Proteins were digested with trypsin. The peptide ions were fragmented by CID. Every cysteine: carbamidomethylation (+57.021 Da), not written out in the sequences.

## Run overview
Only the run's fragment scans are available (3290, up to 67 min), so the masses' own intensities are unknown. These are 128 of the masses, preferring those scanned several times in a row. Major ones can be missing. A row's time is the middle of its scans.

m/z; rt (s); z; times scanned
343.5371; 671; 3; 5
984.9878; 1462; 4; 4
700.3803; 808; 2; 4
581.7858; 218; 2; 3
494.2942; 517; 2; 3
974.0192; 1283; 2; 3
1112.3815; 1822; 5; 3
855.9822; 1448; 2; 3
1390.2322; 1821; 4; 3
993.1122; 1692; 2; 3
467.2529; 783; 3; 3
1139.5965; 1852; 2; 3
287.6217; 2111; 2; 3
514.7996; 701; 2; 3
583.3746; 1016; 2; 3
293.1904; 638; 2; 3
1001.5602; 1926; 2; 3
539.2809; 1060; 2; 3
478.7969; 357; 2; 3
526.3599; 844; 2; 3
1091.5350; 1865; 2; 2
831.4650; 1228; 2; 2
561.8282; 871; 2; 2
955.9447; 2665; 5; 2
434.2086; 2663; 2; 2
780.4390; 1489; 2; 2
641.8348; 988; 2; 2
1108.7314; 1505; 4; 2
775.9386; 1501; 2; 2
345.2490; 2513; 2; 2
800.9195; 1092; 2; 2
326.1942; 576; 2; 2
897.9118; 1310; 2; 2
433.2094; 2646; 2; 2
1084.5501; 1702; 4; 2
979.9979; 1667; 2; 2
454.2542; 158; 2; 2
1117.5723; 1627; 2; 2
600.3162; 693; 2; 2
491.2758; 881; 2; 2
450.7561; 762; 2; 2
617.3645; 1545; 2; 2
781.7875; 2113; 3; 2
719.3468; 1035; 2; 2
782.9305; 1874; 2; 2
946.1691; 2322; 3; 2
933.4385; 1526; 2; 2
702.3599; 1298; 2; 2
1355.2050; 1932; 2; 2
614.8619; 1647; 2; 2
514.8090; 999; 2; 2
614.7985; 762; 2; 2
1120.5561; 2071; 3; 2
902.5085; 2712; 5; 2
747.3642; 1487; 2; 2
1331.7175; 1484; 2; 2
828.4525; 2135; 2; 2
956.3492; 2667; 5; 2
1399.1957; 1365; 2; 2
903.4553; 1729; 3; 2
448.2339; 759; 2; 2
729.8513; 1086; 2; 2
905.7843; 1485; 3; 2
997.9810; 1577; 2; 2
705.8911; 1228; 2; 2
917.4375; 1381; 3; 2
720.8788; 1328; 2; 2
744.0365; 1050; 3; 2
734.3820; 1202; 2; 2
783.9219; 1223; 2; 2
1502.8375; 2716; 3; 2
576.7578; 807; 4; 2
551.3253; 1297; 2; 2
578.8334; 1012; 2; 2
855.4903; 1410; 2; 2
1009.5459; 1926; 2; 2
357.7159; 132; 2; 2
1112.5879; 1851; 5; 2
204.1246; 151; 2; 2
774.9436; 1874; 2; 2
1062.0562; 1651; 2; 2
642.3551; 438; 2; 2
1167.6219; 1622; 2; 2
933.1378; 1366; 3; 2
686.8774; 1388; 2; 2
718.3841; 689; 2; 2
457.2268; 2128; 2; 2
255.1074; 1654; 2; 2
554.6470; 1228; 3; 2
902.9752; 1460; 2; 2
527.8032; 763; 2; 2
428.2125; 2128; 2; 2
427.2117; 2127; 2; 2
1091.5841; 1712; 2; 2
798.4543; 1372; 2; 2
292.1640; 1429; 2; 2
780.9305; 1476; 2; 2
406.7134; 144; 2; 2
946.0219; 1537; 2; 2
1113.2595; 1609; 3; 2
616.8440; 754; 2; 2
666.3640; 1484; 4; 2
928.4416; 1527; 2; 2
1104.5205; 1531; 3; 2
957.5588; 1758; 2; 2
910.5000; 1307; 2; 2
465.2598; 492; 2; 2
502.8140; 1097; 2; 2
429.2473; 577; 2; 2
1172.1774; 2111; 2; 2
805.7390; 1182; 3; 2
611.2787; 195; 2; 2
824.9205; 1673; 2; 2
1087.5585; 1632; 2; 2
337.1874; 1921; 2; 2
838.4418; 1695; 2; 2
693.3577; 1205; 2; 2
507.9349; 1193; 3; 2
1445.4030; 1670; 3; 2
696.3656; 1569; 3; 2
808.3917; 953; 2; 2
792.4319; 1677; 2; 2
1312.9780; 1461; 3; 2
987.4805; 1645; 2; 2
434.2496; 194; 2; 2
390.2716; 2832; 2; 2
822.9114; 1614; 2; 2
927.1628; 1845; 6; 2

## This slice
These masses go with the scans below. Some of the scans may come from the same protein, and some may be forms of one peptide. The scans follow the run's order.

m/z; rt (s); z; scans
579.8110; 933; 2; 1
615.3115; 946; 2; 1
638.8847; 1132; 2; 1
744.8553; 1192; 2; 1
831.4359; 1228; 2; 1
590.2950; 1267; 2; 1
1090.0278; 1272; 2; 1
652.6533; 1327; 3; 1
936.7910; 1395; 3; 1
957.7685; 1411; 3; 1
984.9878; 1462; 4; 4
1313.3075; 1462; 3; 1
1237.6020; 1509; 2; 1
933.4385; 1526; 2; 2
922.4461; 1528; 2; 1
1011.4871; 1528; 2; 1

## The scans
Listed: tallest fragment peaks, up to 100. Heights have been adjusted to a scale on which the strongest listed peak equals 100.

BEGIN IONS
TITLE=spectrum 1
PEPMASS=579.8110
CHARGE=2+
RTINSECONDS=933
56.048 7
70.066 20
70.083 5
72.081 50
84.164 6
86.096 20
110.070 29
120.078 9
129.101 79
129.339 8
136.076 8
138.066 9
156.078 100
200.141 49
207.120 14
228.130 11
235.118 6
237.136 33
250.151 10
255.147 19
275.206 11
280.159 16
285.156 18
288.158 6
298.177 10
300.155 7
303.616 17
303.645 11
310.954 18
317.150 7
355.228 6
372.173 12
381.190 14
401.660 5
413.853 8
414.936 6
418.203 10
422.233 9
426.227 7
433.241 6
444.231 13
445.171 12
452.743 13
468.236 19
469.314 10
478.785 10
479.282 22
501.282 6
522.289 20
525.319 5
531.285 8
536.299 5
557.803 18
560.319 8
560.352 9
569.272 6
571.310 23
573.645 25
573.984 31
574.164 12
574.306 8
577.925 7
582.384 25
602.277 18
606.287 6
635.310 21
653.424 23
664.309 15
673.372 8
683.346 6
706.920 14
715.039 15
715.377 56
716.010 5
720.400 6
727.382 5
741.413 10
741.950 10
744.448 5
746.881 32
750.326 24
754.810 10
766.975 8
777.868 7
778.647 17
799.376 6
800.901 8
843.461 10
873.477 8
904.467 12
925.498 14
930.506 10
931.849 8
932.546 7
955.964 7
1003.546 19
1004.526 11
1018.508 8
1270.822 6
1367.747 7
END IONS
Rank 1: SDLKPSLYVH
Confidence in the match: 0.99
Annotated peaks: {"70.066": "imm. P", "72.081": "imm. V", "86.096": "imm. L/I", "110.070": "imm. H", "136.076": "imm. Y", "138.066": "y1-18", "156.078": "y1", "237.136": "y2-18", "255.147": "y2", "288.158": "a3", "298.177": "int(PSL)", "418.203": "y3", "422.233": "y7(2+)", "426.227": "b4-18", "444.231": "b8-17(2+)", "452.743": "b8(2+)", "478.785": "y8(2+)", "531.285": "y4", "536.299": "y9(2+)", "715.377": "y6", "741.413": "b7", "843.461": "y7", "904.467": "b8", "1003.546": "b9"}

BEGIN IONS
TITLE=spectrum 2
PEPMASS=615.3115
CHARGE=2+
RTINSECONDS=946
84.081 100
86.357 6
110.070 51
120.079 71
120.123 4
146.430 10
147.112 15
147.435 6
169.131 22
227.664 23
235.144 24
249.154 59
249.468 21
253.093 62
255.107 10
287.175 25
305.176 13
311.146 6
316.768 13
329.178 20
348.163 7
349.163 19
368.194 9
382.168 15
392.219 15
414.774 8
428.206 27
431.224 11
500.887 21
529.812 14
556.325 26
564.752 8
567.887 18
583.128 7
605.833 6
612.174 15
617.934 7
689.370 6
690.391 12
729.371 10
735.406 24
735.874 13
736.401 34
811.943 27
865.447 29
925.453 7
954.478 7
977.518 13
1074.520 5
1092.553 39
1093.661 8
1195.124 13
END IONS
Rank 1: HDLEPVFSTGK
Confidence in the match: 0.99
Annotated peaks: {"84.081": "imm. K-17", "110.070": "imm. H", "120.079": "imm. F", "147.112": "y1", "253.093": "b2", "287.175": "y3-18", "305.176": "y3", "348.163": "b3-18", "392.219": "y4", "735.406": "y7", "925.453": "b8", "977.518": "y9", "1092.553": "y10"}

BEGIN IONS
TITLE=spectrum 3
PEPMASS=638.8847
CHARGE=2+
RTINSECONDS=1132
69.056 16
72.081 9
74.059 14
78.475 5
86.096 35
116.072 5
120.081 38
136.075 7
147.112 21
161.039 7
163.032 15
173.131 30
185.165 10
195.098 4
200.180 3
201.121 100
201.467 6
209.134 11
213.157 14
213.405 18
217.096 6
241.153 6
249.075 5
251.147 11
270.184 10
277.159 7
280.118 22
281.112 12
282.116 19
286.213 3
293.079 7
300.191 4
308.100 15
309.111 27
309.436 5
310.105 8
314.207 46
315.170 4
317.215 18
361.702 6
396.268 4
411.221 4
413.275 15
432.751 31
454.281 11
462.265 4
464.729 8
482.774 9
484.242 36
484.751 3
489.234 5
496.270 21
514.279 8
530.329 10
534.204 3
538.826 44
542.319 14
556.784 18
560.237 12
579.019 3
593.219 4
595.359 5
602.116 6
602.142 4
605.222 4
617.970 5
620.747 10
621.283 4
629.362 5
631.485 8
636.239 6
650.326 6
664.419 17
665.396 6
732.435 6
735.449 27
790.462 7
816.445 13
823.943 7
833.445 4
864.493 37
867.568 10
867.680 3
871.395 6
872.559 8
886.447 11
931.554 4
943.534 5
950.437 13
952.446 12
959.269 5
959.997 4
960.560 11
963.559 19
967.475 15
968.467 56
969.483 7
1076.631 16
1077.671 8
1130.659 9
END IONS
Rank 1: TVIVEAPIHGLK
Confidence in the match: 0.99
Annotated peaks: {"72.081": "imm. V", "74.059": "a1", "86.096": "imm. L/I", "147.112": "y1", "173.131": "a2", "185.165": "int(VI-28)", "201.121": "b2", "213.157": "int(VI)", "286.213": "a3", "300.191": "y3-17", "314.207": "b3", "317.215": "y3", "411.221": "int(EAPI)", "413.275": "b4", "432.751": "y8(2+)", "454.281": "y4", "538.826": "y10(2+)", "542.319": "b5", "664.419": "y6", "735.449": "y7", "864.493": "y8", "960.560": "b9", "963.559": "y9", "1076.631": "y10", "1130.659": "b11"}

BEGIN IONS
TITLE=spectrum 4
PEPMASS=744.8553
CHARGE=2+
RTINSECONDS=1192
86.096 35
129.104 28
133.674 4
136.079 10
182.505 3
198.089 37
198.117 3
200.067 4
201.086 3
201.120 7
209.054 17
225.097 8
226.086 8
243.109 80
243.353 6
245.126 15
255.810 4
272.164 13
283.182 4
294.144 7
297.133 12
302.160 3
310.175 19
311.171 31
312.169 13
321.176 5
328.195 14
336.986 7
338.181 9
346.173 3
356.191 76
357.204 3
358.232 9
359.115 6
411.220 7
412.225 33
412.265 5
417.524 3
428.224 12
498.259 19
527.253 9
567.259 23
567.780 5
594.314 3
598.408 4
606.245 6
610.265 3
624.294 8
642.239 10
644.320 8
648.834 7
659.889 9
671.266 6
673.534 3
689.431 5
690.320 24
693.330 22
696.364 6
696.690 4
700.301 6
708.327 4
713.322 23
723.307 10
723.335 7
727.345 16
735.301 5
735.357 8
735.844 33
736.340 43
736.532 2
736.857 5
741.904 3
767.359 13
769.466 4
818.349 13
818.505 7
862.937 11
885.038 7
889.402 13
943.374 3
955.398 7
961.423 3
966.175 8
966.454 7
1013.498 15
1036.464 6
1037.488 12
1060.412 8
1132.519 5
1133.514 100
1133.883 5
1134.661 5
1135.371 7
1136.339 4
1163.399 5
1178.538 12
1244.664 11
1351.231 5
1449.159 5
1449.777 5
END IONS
Rank 1: QNIPFAEYDTYK
Confidence in the match: 0.99
Annotated peaks: {"86.096": "imm. L/I", "129.104": "y1-18", "136.079": "imm. Y", "201.086": "int(AE)", "225.097": "b2-18", "226.086": "b2-17", "243.109": "b2", "245.126": "int(PF)", "310.175": "y2", "328.195": "a3", "338.181": "b3-18", "356.191": "b3", "411.220": "y3", "567.259": "y9(2+)", "735.844": "precursor-18(2+)", "736.340": "precursor-17(2+)", "818.349": "y6", "889.402": "y7", "1036.464": "y8", "1133.514": "y9"}

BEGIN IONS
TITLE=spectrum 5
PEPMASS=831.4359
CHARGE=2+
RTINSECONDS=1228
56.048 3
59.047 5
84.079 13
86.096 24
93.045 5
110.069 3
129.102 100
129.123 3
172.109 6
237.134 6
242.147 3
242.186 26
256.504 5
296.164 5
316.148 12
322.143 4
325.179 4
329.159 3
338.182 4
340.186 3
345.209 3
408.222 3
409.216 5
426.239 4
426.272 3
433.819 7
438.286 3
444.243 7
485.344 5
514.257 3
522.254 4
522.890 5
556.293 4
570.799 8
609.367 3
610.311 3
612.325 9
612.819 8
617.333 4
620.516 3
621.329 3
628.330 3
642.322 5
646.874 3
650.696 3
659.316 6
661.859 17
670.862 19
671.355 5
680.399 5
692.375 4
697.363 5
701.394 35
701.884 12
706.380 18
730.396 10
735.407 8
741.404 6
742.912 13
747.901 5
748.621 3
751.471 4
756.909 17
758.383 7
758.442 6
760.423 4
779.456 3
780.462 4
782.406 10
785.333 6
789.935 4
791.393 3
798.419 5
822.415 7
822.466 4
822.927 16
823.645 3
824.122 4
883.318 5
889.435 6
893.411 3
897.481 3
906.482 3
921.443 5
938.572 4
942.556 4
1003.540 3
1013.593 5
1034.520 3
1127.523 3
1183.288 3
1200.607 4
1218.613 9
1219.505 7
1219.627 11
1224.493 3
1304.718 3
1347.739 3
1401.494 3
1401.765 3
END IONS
Relative to scan 1, this peptide measures about 503.25 Da heavier. Shared peaks include that scan's b7 and b9. Shifted by that mass: scan 1's y1 to 659.316 (y6 here), y2 to 758.383 (y7 here), y3 to 921.443 (y8 here), y4 to 1034.520 (y9 here), y6 to 1218.613 (y11 here).
Rank 1: SDLKPSLYVHTVATM
Confidence in the match: 0.99
Annotated peaks: {"86.096": "imm. L/I", "110.069": "imm. H", "316.148": "b3", "322.143": "y3", "338.182": "int(VHT)", "409.216": "int(HTVA)", "426.239": "b4-18", "426.272": "int(LKPS)", "444.243": "b4", "522.254": "y5", "570.799": "b10(2+)", "610.311": "b6-18", "612.325": "b11-18(2+)", "612.819": "b11-17(2+)", "621.329": "b11(2+)", "628.330": "b6", "659.316": "y6", "661.859": "b12-18(2+)", "670.862": "b12(2+)", "697.363": "int(PSLYVH)", "706.380": "b13(2+)", "730.396": "y13(2+)", "741.404": "b7", "747.901": "b14-18(2+)", "756.909": "b14(2+)", "758.383": "y7", "822.415": "precursor-18(2+)", "822.927": "precursor-17(2+)", "921.443": "y8", "1003.540": "b9", "1034.520": "y9", "1200.607": "y11-18", "1218.613": "y11", "1219.627": "y11+i"}

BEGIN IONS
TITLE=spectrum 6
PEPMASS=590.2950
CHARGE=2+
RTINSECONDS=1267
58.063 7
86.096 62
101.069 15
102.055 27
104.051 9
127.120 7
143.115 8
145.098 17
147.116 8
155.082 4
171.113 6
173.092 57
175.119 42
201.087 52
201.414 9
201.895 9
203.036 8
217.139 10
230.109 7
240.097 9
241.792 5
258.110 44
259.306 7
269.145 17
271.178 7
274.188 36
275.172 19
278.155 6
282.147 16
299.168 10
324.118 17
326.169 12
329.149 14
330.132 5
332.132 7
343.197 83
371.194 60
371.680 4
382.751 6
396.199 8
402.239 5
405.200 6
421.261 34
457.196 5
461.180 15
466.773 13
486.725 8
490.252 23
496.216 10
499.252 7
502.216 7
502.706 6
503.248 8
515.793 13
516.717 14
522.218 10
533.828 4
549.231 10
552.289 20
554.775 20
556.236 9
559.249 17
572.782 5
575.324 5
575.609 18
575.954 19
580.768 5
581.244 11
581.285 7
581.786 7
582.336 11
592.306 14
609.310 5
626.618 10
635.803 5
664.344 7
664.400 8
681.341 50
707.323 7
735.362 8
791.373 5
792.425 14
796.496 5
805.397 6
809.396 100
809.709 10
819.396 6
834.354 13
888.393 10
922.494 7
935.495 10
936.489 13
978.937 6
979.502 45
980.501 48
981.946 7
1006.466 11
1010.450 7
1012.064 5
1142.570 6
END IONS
Rank 1: AEGLQEMFVR
Confidence in the match: 0.99
Annotated peaks: {"86.096": "imm. L/I", "102.055": "imm. E", "104.051": "imm. M", "171.113": "int(GL)", "173.092": "a2", "175.119": "y1", "201.087": "b2", "230.109": "a3", "240.097": "b3-18", "258.110": "b3", "274.188": "y2", "343.197": "a4", "371.194": "b4", "396.199": "y6-18(2+)", "405.200": "y6(2+)", "421.261": "y3", "490.252": "y8(2+)", "499.252": "b5", "552.289": "y4", "554.775": "y9(2+)", "581.285": "precursor-18(2+)", "581.786": "precursor-17(2+)", "681.341": "y5", "791.373": "y6-18", "809.396": "y6", "888.393": "b8-18", "922.494": "y7", "979.502": "y8", "980.501": "y8+i"}

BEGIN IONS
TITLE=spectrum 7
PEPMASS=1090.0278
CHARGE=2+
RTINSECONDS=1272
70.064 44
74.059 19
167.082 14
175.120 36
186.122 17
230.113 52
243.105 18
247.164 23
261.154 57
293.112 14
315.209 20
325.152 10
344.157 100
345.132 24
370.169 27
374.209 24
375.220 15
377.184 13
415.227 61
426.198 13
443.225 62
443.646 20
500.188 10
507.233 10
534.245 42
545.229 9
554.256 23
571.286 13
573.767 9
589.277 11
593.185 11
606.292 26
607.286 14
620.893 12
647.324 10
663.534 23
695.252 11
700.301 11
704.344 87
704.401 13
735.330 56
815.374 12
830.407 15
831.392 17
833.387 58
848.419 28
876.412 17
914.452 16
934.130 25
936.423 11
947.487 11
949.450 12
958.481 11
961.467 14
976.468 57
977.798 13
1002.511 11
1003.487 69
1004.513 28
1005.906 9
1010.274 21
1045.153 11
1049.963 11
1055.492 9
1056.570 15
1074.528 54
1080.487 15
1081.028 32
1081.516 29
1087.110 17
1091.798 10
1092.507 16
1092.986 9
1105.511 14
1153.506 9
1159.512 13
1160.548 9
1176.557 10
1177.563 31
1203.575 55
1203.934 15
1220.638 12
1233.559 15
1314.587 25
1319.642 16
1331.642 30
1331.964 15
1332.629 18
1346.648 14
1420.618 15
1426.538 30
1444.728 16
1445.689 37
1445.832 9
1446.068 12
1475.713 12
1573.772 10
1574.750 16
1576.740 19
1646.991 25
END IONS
Rank 1: TQNVYELQEAGIEGICQAR
Confidence in the match: 0.99
Annotated peaks: {"74.059": "imm. T", "175.120": "y1", "230.113": "b2", "293.112": "int(YE)", "344.157": "b3", "374.209": "y3", "377.184": "int(NVY)", "415.227": "a4", "426.198": "b4-17", "443.225": "b4", "534.245": "y4", "606.292": "b5", "647.324": "y5", "704.344": "y6", "735.330": "b6", "815.374": "y7-18", "830.407": "b7-18", "831.392": "b7-17", "833.387": "y7", "848.419": "b7", "958.481": "b8-18", "976.468": "b8", "1003.487": "y9", "1074.528": "y10", "1081.028": "precursor-18(2+)", "1081.516": "precursor-17(2+)", "1105.511": "b9", "1159.512": "b10-17", "1176.557": "b10", "1203.575": "y11", "1233.559": "b11", "1314.587": "y12-17", "1331.642": "y12", "1346.648": "b12", "1444.728": "y13", "1475.713": "b13", "1573.772": "y14"}

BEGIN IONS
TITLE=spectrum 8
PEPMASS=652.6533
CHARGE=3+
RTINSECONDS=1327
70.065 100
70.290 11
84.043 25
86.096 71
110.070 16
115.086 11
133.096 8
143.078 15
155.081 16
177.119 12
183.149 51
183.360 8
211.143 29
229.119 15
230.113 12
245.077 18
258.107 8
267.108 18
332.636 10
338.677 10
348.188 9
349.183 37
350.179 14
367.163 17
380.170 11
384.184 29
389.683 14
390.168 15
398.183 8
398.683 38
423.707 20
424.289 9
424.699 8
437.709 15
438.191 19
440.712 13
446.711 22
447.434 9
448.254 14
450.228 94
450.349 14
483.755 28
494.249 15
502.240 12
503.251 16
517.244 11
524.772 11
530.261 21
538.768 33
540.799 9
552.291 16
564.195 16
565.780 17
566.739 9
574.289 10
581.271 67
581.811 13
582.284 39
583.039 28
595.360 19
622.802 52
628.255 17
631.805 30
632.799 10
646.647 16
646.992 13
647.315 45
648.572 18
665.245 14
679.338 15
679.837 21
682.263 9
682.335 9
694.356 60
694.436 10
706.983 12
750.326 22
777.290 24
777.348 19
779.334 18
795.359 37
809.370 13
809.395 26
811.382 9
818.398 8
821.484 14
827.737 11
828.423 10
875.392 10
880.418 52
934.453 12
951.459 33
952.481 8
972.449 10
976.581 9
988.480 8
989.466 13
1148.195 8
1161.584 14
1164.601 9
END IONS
Rank 1: QADEHTLPIAADLMTSSR
Confidence in the match: 0.99
Annotated peaks: {"70.065": "imm. P", "86.096": "imm. L/I", "110.070": "imm. H", "183.149": "int(LP-28)", "211.143": "int(LP)", "229.119": "int(DL)", "245.077": "int(DE)", "258.107": "int(AAD)", "267.108": "int(EH)", "332.636": "b6-18(2+)", "338.677": "y6-18(2+)", "349.183": "y3", "398.183": "b7(2+)", "437.709": "b8-18(2+)", "438.191": "b8-17(2+)", "440.712": "y8(2+)", "446.711": "b8(2+)", "450.228": "y4", "494.249": "b9-18(2+)", "503.251": "b9(2+)", "530.261": "b10-17(2+)", "538.768": "b10(2+)", "564.195": "b5-17", "565.780": "b11-17(2+)", "574.289": "b11(2+)", "581.271": "y5", "622.802": "b12-18(2+)", "631.805": "b12(2+)", "646.647": "precursor-18(3+)", "665.245": "b6-17", "679.338": "b13-18(2+)", "679.837": "b13-17(2+)", "694.356": "y6", "777.348": "b7-18", "795.359": "b7", "809.370": "y7", "875.392": "b8-17", "880.418": "y8", "951.459": "y9", "988.480": "b9-17", "1161.584": "y11"}

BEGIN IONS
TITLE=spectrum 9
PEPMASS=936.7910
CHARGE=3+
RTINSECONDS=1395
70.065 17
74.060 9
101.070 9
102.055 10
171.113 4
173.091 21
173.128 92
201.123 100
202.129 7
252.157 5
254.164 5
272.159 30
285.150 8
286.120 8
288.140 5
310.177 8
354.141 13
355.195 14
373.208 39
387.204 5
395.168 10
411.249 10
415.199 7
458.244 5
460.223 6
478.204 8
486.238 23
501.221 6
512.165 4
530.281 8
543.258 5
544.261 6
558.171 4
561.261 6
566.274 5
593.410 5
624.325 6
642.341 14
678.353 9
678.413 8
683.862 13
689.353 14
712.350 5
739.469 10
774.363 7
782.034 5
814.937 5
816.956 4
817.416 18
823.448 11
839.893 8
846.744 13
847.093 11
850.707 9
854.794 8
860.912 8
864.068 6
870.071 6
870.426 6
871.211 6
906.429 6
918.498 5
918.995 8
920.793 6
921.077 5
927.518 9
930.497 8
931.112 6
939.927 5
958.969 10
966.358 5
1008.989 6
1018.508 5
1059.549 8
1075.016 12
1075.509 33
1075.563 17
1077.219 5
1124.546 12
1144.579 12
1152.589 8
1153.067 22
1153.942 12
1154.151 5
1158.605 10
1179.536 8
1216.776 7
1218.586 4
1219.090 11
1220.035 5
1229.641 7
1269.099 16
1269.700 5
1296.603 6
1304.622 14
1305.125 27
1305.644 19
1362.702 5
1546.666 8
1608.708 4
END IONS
Rank 1: TVATMGVNTEYFQHAVEIQGEVQTR
Confidence in the match: 0.99
Annotated peaks: {"74.060": "a1", "101.070": "imm. Q", "102.055": "imm. E", "171.113": "int(VA)", "173.091": "int(AT)", "173.128": "a2", "201.123": "b2", "202.129": "b2+i", "272.159": "b3", "355.195": "b4-18", "373.208": "b4", "387.204": "y3-17", "486.238": "b5-18", "530.281": "y9(2+)", "543.258": "b6-18", "561.261": "b6", "683.862": "y12(2+)", "689.353": "y6", "817.416": "y7", "930.497": "y8", "931.112": "precursor-17(3+)", "939.927": "b17(2+)", "958.969": "y16-17(2+)", "1008.989": "y17-18(2+)", "1059.549": "y9", "1075.016": "y18(2+)", "1124.546": "y19(2+)", "1153.067": "y20(2+)", "1158.605": "y10", "1218.586": "y21(2+)", "1219.090": "y21(2+)+i", "1229.641": "y11", "1269.099": "y22(2+)", "1296.603": "b12-18", "1304.622": "y23(2+)", "1305.125": "y23(2+)+i"}

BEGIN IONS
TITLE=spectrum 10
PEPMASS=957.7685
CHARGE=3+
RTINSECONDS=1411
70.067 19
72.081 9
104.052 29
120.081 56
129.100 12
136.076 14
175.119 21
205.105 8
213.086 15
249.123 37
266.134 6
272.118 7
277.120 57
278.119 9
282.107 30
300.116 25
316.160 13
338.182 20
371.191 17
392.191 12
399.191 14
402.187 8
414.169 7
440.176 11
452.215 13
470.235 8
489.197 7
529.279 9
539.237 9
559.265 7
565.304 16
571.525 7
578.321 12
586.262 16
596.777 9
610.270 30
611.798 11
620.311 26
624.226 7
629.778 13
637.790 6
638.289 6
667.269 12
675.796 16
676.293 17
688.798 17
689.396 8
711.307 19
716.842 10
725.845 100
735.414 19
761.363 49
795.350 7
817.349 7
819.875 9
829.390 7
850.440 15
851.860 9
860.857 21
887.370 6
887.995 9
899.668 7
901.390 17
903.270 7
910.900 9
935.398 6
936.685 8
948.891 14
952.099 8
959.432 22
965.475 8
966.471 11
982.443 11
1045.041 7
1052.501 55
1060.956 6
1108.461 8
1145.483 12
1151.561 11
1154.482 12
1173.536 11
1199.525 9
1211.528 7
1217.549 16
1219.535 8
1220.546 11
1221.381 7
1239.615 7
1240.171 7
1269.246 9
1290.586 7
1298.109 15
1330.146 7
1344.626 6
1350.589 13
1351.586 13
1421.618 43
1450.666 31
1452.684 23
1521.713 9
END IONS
Rank 1: FEYSN[+0.9840]GHVGNLMAPDSVSDDGLNIYR
Confidence in the match: 0.90
Annotated peaks: {"70.067": "imm. P", "72.081": "imm. V", "104.052": "imm. M", "120.081": "imm. F", "136.076": "imm. Y", "175.119": "y1", "213.086": "int(PD)", "249.123": "a2", "277.120": "b2", "282.107": "int(PDS-18)", "300.116": "int(PDS)", "338.182": "y2", "440.176": "b3", "565.304": "y4", "610.270": "b11(2+)", "624.226": "b5-18", "667.269": "b12-17(2+)", "675.796": "b12(2+)", "676.293": "b12(2+)+i", "711.307": "b13(2+)", "716.842": "y13-18(2+)", "725.845": "y13(2+)", "735.414": "y6", "761.363": "y14(2+)", "817.349": "b15(2+)", "850.440": "y7", "851.860": "b16-18(2+)", "860.857": "b16(2+)", "901.390": "b17-18(2+)", "935.398": "b8", "952.099": "precursor-17(3+)", "965.475": "y8", "1052.501": "y9", "1145.483": "b22-17(2+)", "1151.561": "y10", "1219.535": "b11", "1220.546": "b11+i", "1298.109": "y24(2+)", "1350.589": "b12", "1351.586": "b12+i", "1421.618": "b13", "1450.666": "y13", "1521.713": "y14"}

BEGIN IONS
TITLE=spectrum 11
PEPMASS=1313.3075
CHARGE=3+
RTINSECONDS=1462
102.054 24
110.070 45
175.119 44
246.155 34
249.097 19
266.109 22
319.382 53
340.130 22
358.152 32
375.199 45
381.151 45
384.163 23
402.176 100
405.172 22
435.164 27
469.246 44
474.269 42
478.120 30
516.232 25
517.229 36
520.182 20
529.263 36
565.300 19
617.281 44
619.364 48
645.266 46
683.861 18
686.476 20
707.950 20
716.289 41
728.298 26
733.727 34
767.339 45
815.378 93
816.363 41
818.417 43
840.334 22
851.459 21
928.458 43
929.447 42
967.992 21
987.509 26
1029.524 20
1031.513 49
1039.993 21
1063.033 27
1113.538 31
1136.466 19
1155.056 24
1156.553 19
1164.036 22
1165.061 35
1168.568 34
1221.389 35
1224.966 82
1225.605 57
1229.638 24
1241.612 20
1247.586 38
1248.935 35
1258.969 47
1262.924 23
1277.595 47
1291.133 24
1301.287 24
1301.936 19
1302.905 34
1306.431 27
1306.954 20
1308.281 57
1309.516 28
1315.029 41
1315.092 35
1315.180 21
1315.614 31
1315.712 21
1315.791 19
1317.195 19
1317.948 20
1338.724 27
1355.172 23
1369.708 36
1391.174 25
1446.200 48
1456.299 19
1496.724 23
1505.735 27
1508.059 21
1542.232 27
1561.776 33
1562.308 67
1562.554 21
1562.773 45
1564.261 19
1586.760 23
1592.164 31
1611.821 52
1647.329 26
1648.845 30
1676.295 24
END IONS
Rank 1: no peptide assigned

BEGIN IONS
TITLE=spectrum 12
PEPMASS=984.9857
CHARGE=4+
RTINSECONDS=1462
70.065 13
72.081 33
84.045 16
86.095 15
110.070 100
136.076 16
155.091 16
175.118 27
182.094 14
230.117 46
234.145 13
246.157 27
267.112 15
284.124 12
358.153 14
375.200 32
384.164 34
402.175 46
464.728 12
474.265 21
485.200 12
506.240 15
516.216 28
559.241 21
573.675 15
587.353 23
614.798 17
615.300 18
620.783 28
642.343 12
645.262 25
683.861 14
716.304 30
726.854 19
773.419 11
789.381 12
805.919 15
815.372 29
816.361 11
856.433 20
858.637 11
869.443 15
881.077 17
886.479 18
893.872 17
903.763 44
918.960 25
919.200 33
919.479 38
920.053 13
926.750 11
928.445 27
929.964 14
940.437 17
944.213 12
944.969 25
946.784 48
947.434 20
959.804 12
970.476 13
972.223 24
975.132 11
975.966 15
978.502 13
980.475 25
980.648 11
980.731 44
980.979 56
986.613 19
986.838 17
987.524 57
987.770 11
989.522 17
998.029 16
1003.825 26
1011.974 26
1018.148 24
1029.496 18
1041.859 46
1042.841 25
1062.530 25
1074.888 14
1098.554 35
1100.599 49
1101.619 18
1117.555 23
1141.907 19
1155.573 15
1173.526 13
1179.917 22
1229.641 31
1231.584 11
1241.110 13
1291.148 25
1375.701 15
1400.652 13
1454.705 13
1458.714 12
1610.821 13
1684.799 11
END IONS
Rank 1: YTHNEAVITQAEVEEVHQFTPFHEITGGNAIVEAR
Confidence in the match: 0.99
Annotated peaks: {"70.065": "imm. P", "72.081": "imm. V", "84.045": "imm. E-18", "86.095": "imm. L/I", "110.070": "imm. H", "136.076": "imm. Y", "175.118": "y1", "246.157": "y2", "375.200": "y3", "384.164": "b3-18", "402.175": "b3", "464.728": "b8(2+)", "474.265": "y4", "506.240": "b9-18(2+)", "516.216": "b4", "587.353": "y5", "614.798": "b11(2+)", "615.300": "b11(2+)+i", "645.262": "b5", "683.861": "y13(2+)", "716.304": "b6", "805.919": "y15(2+)", "815.372": "b7", "856.433": "y16(2+)", "869.443": "y9-17", "886.479": "y9", "903.763": "y24(3+)", "928.445": "b8", "929.964": "y17(2+)", "944.213": "y34(4+)", "970.476": "y10-17", "975.966": "b17(2+)", "980.475": "precursor-18(4+)", "980.731": "precursor-17(4+)", "980.979": "precursor-17(4+)+i", "987.524": "y10", "1003.825": "y27(3+)", "1029.496": "b9", "1062.530": "y19(2+)", "1100.599": "y11", "1229.641": "y12", "1241.110": "y22(2+)", "1454.705": "y26(2+)", "1610.821": "y15"}

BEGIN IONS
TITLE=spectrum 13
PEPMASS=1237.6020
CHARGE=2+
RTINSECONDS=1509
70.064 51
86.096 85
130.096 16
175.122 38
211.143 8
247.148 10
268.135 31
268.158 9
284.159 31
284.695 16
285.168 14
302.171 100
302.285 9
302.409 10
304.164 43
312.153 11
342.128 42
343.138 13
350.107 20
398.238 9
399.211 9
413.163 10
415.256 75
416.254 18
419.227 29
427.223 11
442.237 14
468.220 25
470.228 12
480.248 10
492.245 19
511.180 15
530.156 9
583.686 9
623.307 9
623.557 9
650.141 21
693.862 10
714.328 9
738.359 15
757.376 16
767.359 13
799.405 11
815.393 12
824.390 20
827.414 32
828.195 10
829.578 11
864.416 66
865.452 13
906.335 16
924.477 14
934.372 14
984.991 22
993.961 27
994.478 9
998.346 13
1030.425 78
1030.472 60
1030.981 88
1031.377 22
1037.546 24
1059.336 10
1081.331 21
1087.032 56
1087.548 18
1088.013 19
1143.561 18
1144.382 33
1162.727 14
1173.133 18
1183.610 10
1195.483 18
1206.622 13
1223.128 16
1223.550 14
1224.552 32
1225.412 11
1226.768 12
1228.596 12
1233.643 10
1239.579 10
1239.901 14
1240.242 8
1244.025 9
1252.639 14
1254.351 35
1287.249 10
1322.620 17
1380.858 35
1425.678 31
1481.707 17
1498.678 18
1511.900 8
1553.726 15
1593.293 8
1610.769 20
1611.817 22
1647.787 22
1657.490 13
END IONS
Rank 1: TSILPEDAPLDVTEEPFQTSER
Confidence in the match: 0.99
Annotated peaks: {"70.064": "imm. P", "86.096": "imm. L/I", "175.122": "y1", "284.159": "b3-18", "302.171": "b3", "304.164": "y2", "342.128": "int(PED)", "413.163": "int(PEDA)", "415.256": "b4", "492.245": "y4", "623.307": "int(PEDAPL)", "738.359": "b7-18", "767.359": "y6", "815.393": "y14-18(2+)", "824.390": "y14(2+)", "827.414": "b8", "864.416": "y7", "924.477": "b9", "1030.472": "y18(2+)", "1030.981": "y18(2+)+i", "1037.546": "b10", "1087.032": "y19(2+)", "1143.561": "y20(2+)", "1223.550": "y10", "1228.596": "precursor-18(2+)", "1233.643": "b12-18", "1322.620": "y11", "1610.769": "b15", "1647.787": "y14"}

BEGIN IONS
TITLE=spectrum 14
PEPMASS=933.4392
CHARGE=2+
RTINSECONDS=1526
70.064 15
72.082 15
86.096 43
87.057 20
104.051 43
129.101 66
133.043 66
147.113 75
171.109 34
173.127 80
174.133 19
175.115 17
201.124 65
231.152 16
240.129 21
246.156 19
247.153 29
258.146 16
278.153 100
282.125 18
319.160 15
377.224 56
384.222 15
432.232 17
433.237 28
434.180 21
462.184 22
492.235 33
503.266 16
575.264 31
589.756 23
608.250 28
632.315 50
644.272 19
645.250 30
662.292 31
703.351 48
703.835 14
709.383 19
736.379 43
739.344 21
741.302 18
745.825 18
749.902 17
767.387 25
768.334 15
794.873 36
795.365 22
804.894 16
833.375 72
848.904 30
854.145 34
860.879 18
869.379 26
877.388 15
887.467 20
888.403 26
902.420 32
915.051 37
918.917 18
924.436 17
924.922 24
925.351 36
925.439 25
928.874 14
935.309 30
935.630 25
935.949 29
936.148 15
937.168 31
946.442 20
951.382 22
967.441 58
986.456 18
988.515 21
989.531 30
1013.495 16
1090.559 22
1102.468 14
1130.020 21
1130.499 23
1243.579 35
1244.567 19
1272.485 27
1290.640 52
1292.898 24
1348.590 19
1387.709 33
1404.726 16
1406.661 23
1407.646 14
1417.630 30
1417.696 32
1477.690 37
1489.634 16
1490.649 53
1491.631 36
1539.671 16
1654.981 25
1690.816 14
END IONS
Rank 1: SIGMAYIYPCPVDVMK plus a sodium ion in place of a proton (+21.982 Da), site not determined
Confidence in the match: 0.90
Annotated peaks: {"70.064": "imm. P", "72.082": "imm. V", "86.096": "imm. L/I", "104.051": "imm. M", "129.101": "y1-18", "133.043": "imm. C(cam)", "147.113": "y1", "173.127": "a2", "174.133": "a2+i", "201.124": "b2", "258.146": "b3", "278.153": "y2", "377.224": "y3", "703.835": "y11(2+)", "736.379": "b7", "739.344": "y12(2+)", "833.375": "y14(2+)", "924.436": "precursor-18(2+)", "924.922": "precursor-17(2+)", "967.441": "y8", "1130.499": "y9", "1243.579": "y10", "1406.661": "y11", "1477.690": "y12", "1489.634": "b13"}

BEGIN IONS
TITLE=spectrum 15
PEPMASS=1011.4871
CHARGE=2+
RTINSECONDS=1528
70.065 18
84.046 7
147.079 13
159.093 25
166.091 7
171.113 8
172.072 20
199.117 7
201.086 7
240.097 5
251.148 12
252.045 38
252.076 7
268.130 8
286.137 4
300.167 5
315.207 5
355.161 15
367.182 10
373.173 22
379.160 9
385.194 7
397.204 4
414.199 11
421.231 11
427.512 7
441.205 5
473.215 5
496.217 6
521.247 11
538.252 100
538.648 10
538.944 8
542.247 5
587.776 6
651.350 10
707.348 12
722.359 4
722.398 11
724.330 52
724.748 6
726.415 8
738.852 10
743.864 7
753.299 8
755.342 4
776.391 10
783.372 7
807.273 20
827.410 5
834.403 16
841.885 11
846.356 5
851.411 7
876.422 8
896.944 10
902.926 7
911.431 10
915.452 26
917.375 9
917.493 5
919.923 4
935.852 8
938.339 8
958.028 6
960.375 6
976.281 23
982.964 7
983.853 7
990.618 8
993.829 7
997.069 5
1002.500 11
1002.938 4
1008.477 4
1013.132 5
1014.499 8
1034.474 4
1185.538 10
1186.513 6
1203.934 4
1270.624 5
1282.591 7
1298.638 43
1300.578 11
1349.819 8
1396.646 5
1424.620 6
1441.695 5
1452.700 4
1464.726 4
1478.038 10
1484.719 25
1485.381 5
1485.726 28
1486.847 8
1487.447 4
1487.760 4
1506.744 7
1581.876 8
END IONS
Rank 1: IHSIEAAEYNGIWPTSSF
Confidence in the match: 0.99
Annotated peaks: {"70.065": "imm. P", "84.046": "imm. E-18", "159.093": "imm. W", "251.148": "b2", "268.130": "int(PTS-18)", "286.137": "int(PTS)", "373.173": "int(PTSS)", "441.205": "y4", "538.252": "y5", "651.350": "b6", "724.330": "y6", "851.411": "b8", "876.422": "y8-18", "919.923": "b17-18(2+)", "1008.477": "y9", "1014.499": "b9", "1185.538": "b11", "1282.591": "y11-18", "1298.638": "b12", "1300.578": "y11", "1424.620": "y13-18", "1484.719": "b13", "1485.726": "b13+i"}

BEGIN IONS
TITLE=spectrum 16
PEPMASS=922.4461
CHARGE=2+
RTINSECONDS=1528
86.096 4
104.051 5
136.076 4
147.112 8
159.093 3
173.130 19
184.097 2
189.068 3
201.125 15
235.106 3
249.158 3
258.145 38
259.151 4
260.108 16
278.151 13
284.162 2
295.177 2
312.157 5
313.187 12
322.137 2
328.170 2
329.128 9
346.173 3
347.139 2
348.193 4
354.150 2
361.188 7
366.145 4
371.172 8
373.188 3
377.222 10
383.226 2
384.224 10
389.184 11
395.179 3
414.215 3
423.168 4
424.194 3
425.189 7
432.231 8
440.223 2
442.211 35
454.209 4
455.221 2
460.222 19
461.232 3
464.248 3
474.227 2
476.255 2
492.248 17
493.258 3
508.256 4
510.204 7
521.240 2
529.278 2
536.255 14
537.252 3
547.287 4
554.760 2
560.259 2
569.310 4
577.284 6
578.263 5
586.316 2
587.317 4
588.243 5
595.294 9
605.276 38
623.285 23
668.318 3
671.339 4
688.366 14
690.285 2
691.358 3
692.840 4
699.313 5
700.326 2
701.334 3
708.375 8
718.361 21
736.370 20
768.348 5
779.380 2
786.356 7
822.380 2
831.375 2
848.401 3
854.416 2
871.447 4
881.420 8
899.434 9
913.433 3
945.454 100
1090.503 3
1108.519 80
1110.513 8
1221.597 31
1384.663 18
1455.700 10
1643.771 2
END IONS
Relative to scan 14, the neutral mass is about 21.99 Da lighter. The peaks in common include scan 14's b2, b3, b7, y1, y2 and y3. Moved by the same mass, divided by the ion's charge: that scan's y8 to 945.454, y9 to 1108.519, y10 to 1221.597, y11 to 1384.663, y11(2+) to 692.840.
Rank 1: SIGMAYIYPCPVDVMK
Confidence in the match: 0.99
Annotated peaks: {"86.096": "imm. L/I", "104.051": "imm. M", "136.076": "imm. Y", "147.112": "y1", "173.130": "a2", "189.068": "int(GM)", "201.125": "b2", "235.106": "int(AY)", "258.145": "b3", "260.108": "int(GMA)", "278.151": "y2", "312.157": "int(PVD)", "348.193": "int(AYI)", "361.188": "a4", "366.145": "int(MAY)", "371.172": "b4-18", "373.188": "int(IGMA)", "377.222": "y3", "389.184": "b4", "423.168": "int(GMAY)", "432.231": "a5", "442.211": "b5-18", "454.209": "int(PCPV)", "460.222": "b5", "492.248": "y4", "554.760": "y9(2+)", "595.294": "a6", "605.276": "b6-18", "623.285": "b6", "671.339": "y6-17", "688.366": "y6", "692.840": "y11(2+)", "708.375": "a7", "718.361": "b7-18", "736.370": "b7", "822.380": "y14(2+)", "831.375": "y7-17", "848.401": "y7", "881.420": "b8-18", "899.434": "b8", "913.433": "precursor-18(2+)", "945.454": "y8", "1090.503": "y9-18", "1108.519": "y9", "1221.597": "y10", "1384.663": "y11", "1455.700": "y12", "1643.771": "y14"}

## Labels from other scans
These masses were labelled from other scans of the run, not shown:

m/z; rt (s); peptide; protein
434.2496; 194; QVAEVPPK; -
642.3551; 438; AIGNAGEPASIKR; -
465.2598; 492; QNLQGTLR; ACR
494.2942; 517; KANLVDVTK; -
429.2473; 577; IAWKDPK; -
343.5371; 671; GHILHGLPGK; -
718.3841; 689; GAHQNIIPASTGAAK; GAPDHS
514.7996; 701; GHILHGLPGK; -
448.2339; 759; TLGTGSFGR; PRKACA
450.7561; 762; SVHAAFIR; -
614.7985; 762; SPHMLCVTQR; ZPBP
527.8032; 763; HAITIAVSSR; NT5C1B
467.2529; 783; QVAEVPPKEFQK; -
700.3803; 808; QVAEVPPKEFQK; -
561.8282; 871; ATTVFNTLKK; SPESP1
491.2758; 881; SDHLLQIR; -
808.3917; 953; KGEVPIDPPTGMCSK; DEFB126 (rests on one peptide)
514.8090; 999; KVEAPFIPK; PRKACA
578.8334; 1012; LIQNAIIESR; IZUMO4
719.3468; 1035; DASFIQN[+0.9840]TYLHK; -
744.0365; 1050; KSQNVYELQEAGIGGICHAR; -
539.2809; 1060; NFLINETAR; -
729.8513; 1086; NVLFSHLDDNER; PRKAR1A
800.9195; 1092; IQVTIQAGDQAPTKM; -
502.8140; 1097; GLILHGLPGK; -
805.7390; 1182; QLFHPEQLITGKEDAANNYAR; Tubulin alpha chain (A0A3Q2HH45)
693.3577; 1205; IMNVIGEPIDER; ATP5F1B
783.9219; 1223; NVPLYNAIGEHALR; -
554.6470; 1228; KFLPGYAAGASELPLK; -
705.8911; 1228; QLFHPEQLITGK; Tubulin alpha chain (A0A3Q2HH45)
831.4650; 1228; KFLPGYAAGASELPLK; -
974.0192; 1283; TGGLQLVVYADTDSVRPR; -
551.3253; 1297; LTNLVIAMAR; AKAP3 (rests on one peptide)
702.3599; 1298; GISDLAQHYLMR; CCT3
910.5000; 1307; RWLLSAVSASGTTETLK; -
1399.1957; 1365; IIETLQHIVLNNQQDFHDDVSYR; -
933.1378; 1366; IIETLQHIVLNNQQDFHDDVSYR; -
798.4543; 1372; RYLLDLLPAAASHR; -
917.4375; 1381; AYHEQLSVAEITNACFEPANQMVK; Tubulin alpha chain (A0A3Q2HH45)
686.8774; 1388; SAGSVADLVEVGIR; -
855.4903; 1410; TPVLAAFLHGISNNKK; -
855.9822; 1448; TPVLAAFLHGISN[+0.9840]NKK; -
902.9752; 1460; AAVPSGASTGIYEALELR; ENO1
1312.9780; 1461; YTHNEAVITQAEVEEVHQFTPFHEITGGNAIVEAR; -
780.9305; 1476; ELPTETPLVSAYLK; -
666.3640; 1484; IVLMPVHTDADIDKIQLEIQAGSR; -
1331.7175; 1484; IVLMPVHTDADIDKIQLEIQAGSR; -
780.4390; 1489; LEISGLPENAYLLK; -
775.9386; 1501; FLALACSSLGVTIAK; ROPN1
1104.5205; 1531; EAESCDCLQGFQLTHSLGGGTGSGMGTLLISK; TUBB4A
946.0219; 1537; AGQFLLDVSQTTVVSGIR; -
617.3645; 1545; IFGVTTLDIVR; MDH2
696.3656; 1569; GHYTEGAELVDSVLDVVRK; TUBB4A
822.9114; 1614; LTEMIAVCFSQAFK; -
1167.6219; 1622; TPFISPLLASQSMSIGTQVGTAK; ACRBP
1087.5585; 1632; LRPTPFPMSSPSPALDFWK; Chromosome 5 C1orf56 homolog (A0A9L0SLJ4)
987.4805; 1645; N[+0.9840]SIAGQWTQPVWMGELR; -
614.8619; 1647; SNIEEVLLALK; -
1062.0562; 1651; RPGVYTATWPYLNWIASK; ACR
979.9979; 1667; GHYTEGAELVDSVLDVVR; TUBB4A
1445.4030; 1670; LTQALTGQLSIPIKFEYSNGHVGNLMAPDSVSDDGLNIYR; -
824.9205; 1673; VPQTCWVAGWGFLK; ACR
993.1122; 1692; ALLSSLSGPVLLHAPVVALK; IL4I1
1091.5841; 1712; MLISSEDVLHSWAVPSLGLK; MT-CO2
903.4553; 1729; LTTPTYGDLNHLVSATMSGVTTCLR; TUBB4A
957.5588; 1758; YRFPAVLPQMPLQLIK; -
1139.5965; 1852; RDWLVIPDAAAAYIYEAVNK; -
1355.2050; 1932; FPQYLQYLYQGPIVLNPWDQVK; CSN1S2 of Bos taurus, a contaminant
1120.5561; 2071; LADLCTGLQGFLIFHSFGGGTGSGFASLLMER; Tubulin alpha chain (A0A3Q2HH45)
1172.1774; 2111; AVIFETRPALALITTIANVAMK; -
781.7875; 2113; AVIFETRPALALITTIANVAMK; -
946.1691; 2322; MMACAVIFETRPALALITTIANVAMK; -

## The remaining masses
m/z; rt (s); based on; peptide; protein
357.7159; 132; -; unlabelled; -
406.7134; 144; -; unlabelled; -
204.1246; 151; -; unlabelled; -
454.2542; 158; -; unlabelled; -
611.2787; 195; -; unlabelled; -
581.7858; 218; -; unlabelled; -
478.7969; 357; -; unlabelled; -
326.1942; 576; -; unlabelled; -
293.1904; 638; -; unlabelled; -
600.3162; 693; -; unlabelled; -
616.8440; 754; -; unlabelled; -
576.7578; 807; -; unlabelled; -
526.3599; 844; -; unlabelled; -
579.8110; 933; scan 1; SDLKPSLYVH; -
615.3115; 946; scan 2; HDLEPVFSTGK; -
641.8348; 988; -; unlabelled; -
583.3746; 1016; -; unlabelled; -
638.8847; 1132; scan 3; TVIVEAPIHGLK; -
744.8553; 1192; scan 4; QNIPFAEYDTYK; -
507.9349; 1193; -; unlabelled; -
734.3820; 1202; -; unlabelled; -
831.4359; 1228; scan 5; SDLKPSLYVHTVATM; -
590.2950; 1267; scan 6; AEGLQEMFVR; -
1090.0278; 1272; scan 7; TQNVYELQEAGIEGICQAR; -
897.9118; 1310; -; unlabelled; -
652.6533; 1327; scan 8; QADEHTLPIAADLMTSSR; -
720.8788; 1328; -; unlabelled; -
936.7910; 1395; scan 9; TVATMGVNTEYFQHAVEIQGEVQTR; -
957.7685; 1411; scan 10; FEYSN[+0.9840]GHVGNLMAPDSVSDDGLNIYR; -
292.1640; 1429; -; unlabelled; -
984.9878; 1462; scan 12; YTHNEAVITQAEVEEVHQFTPFHEITGGNAIVEAR; -
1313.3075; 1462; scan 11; unlabelled; -
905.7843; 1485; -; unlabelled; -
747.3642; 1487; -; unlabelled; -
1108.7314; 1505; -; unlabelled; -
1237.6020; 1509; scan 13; TSILPEDAPLDVTEEPFQTSER; -
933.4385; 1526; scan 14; SIGMAYIYPCPVDVMK + a sodium ion in place of a proton (+21.982 Da) (site open); -
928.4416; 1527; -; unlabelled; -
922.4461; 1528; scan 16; SIGMAYIYPCPVDVMK; -
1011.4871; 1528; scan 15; IHSIEAAEYNGIWPTSSF; -
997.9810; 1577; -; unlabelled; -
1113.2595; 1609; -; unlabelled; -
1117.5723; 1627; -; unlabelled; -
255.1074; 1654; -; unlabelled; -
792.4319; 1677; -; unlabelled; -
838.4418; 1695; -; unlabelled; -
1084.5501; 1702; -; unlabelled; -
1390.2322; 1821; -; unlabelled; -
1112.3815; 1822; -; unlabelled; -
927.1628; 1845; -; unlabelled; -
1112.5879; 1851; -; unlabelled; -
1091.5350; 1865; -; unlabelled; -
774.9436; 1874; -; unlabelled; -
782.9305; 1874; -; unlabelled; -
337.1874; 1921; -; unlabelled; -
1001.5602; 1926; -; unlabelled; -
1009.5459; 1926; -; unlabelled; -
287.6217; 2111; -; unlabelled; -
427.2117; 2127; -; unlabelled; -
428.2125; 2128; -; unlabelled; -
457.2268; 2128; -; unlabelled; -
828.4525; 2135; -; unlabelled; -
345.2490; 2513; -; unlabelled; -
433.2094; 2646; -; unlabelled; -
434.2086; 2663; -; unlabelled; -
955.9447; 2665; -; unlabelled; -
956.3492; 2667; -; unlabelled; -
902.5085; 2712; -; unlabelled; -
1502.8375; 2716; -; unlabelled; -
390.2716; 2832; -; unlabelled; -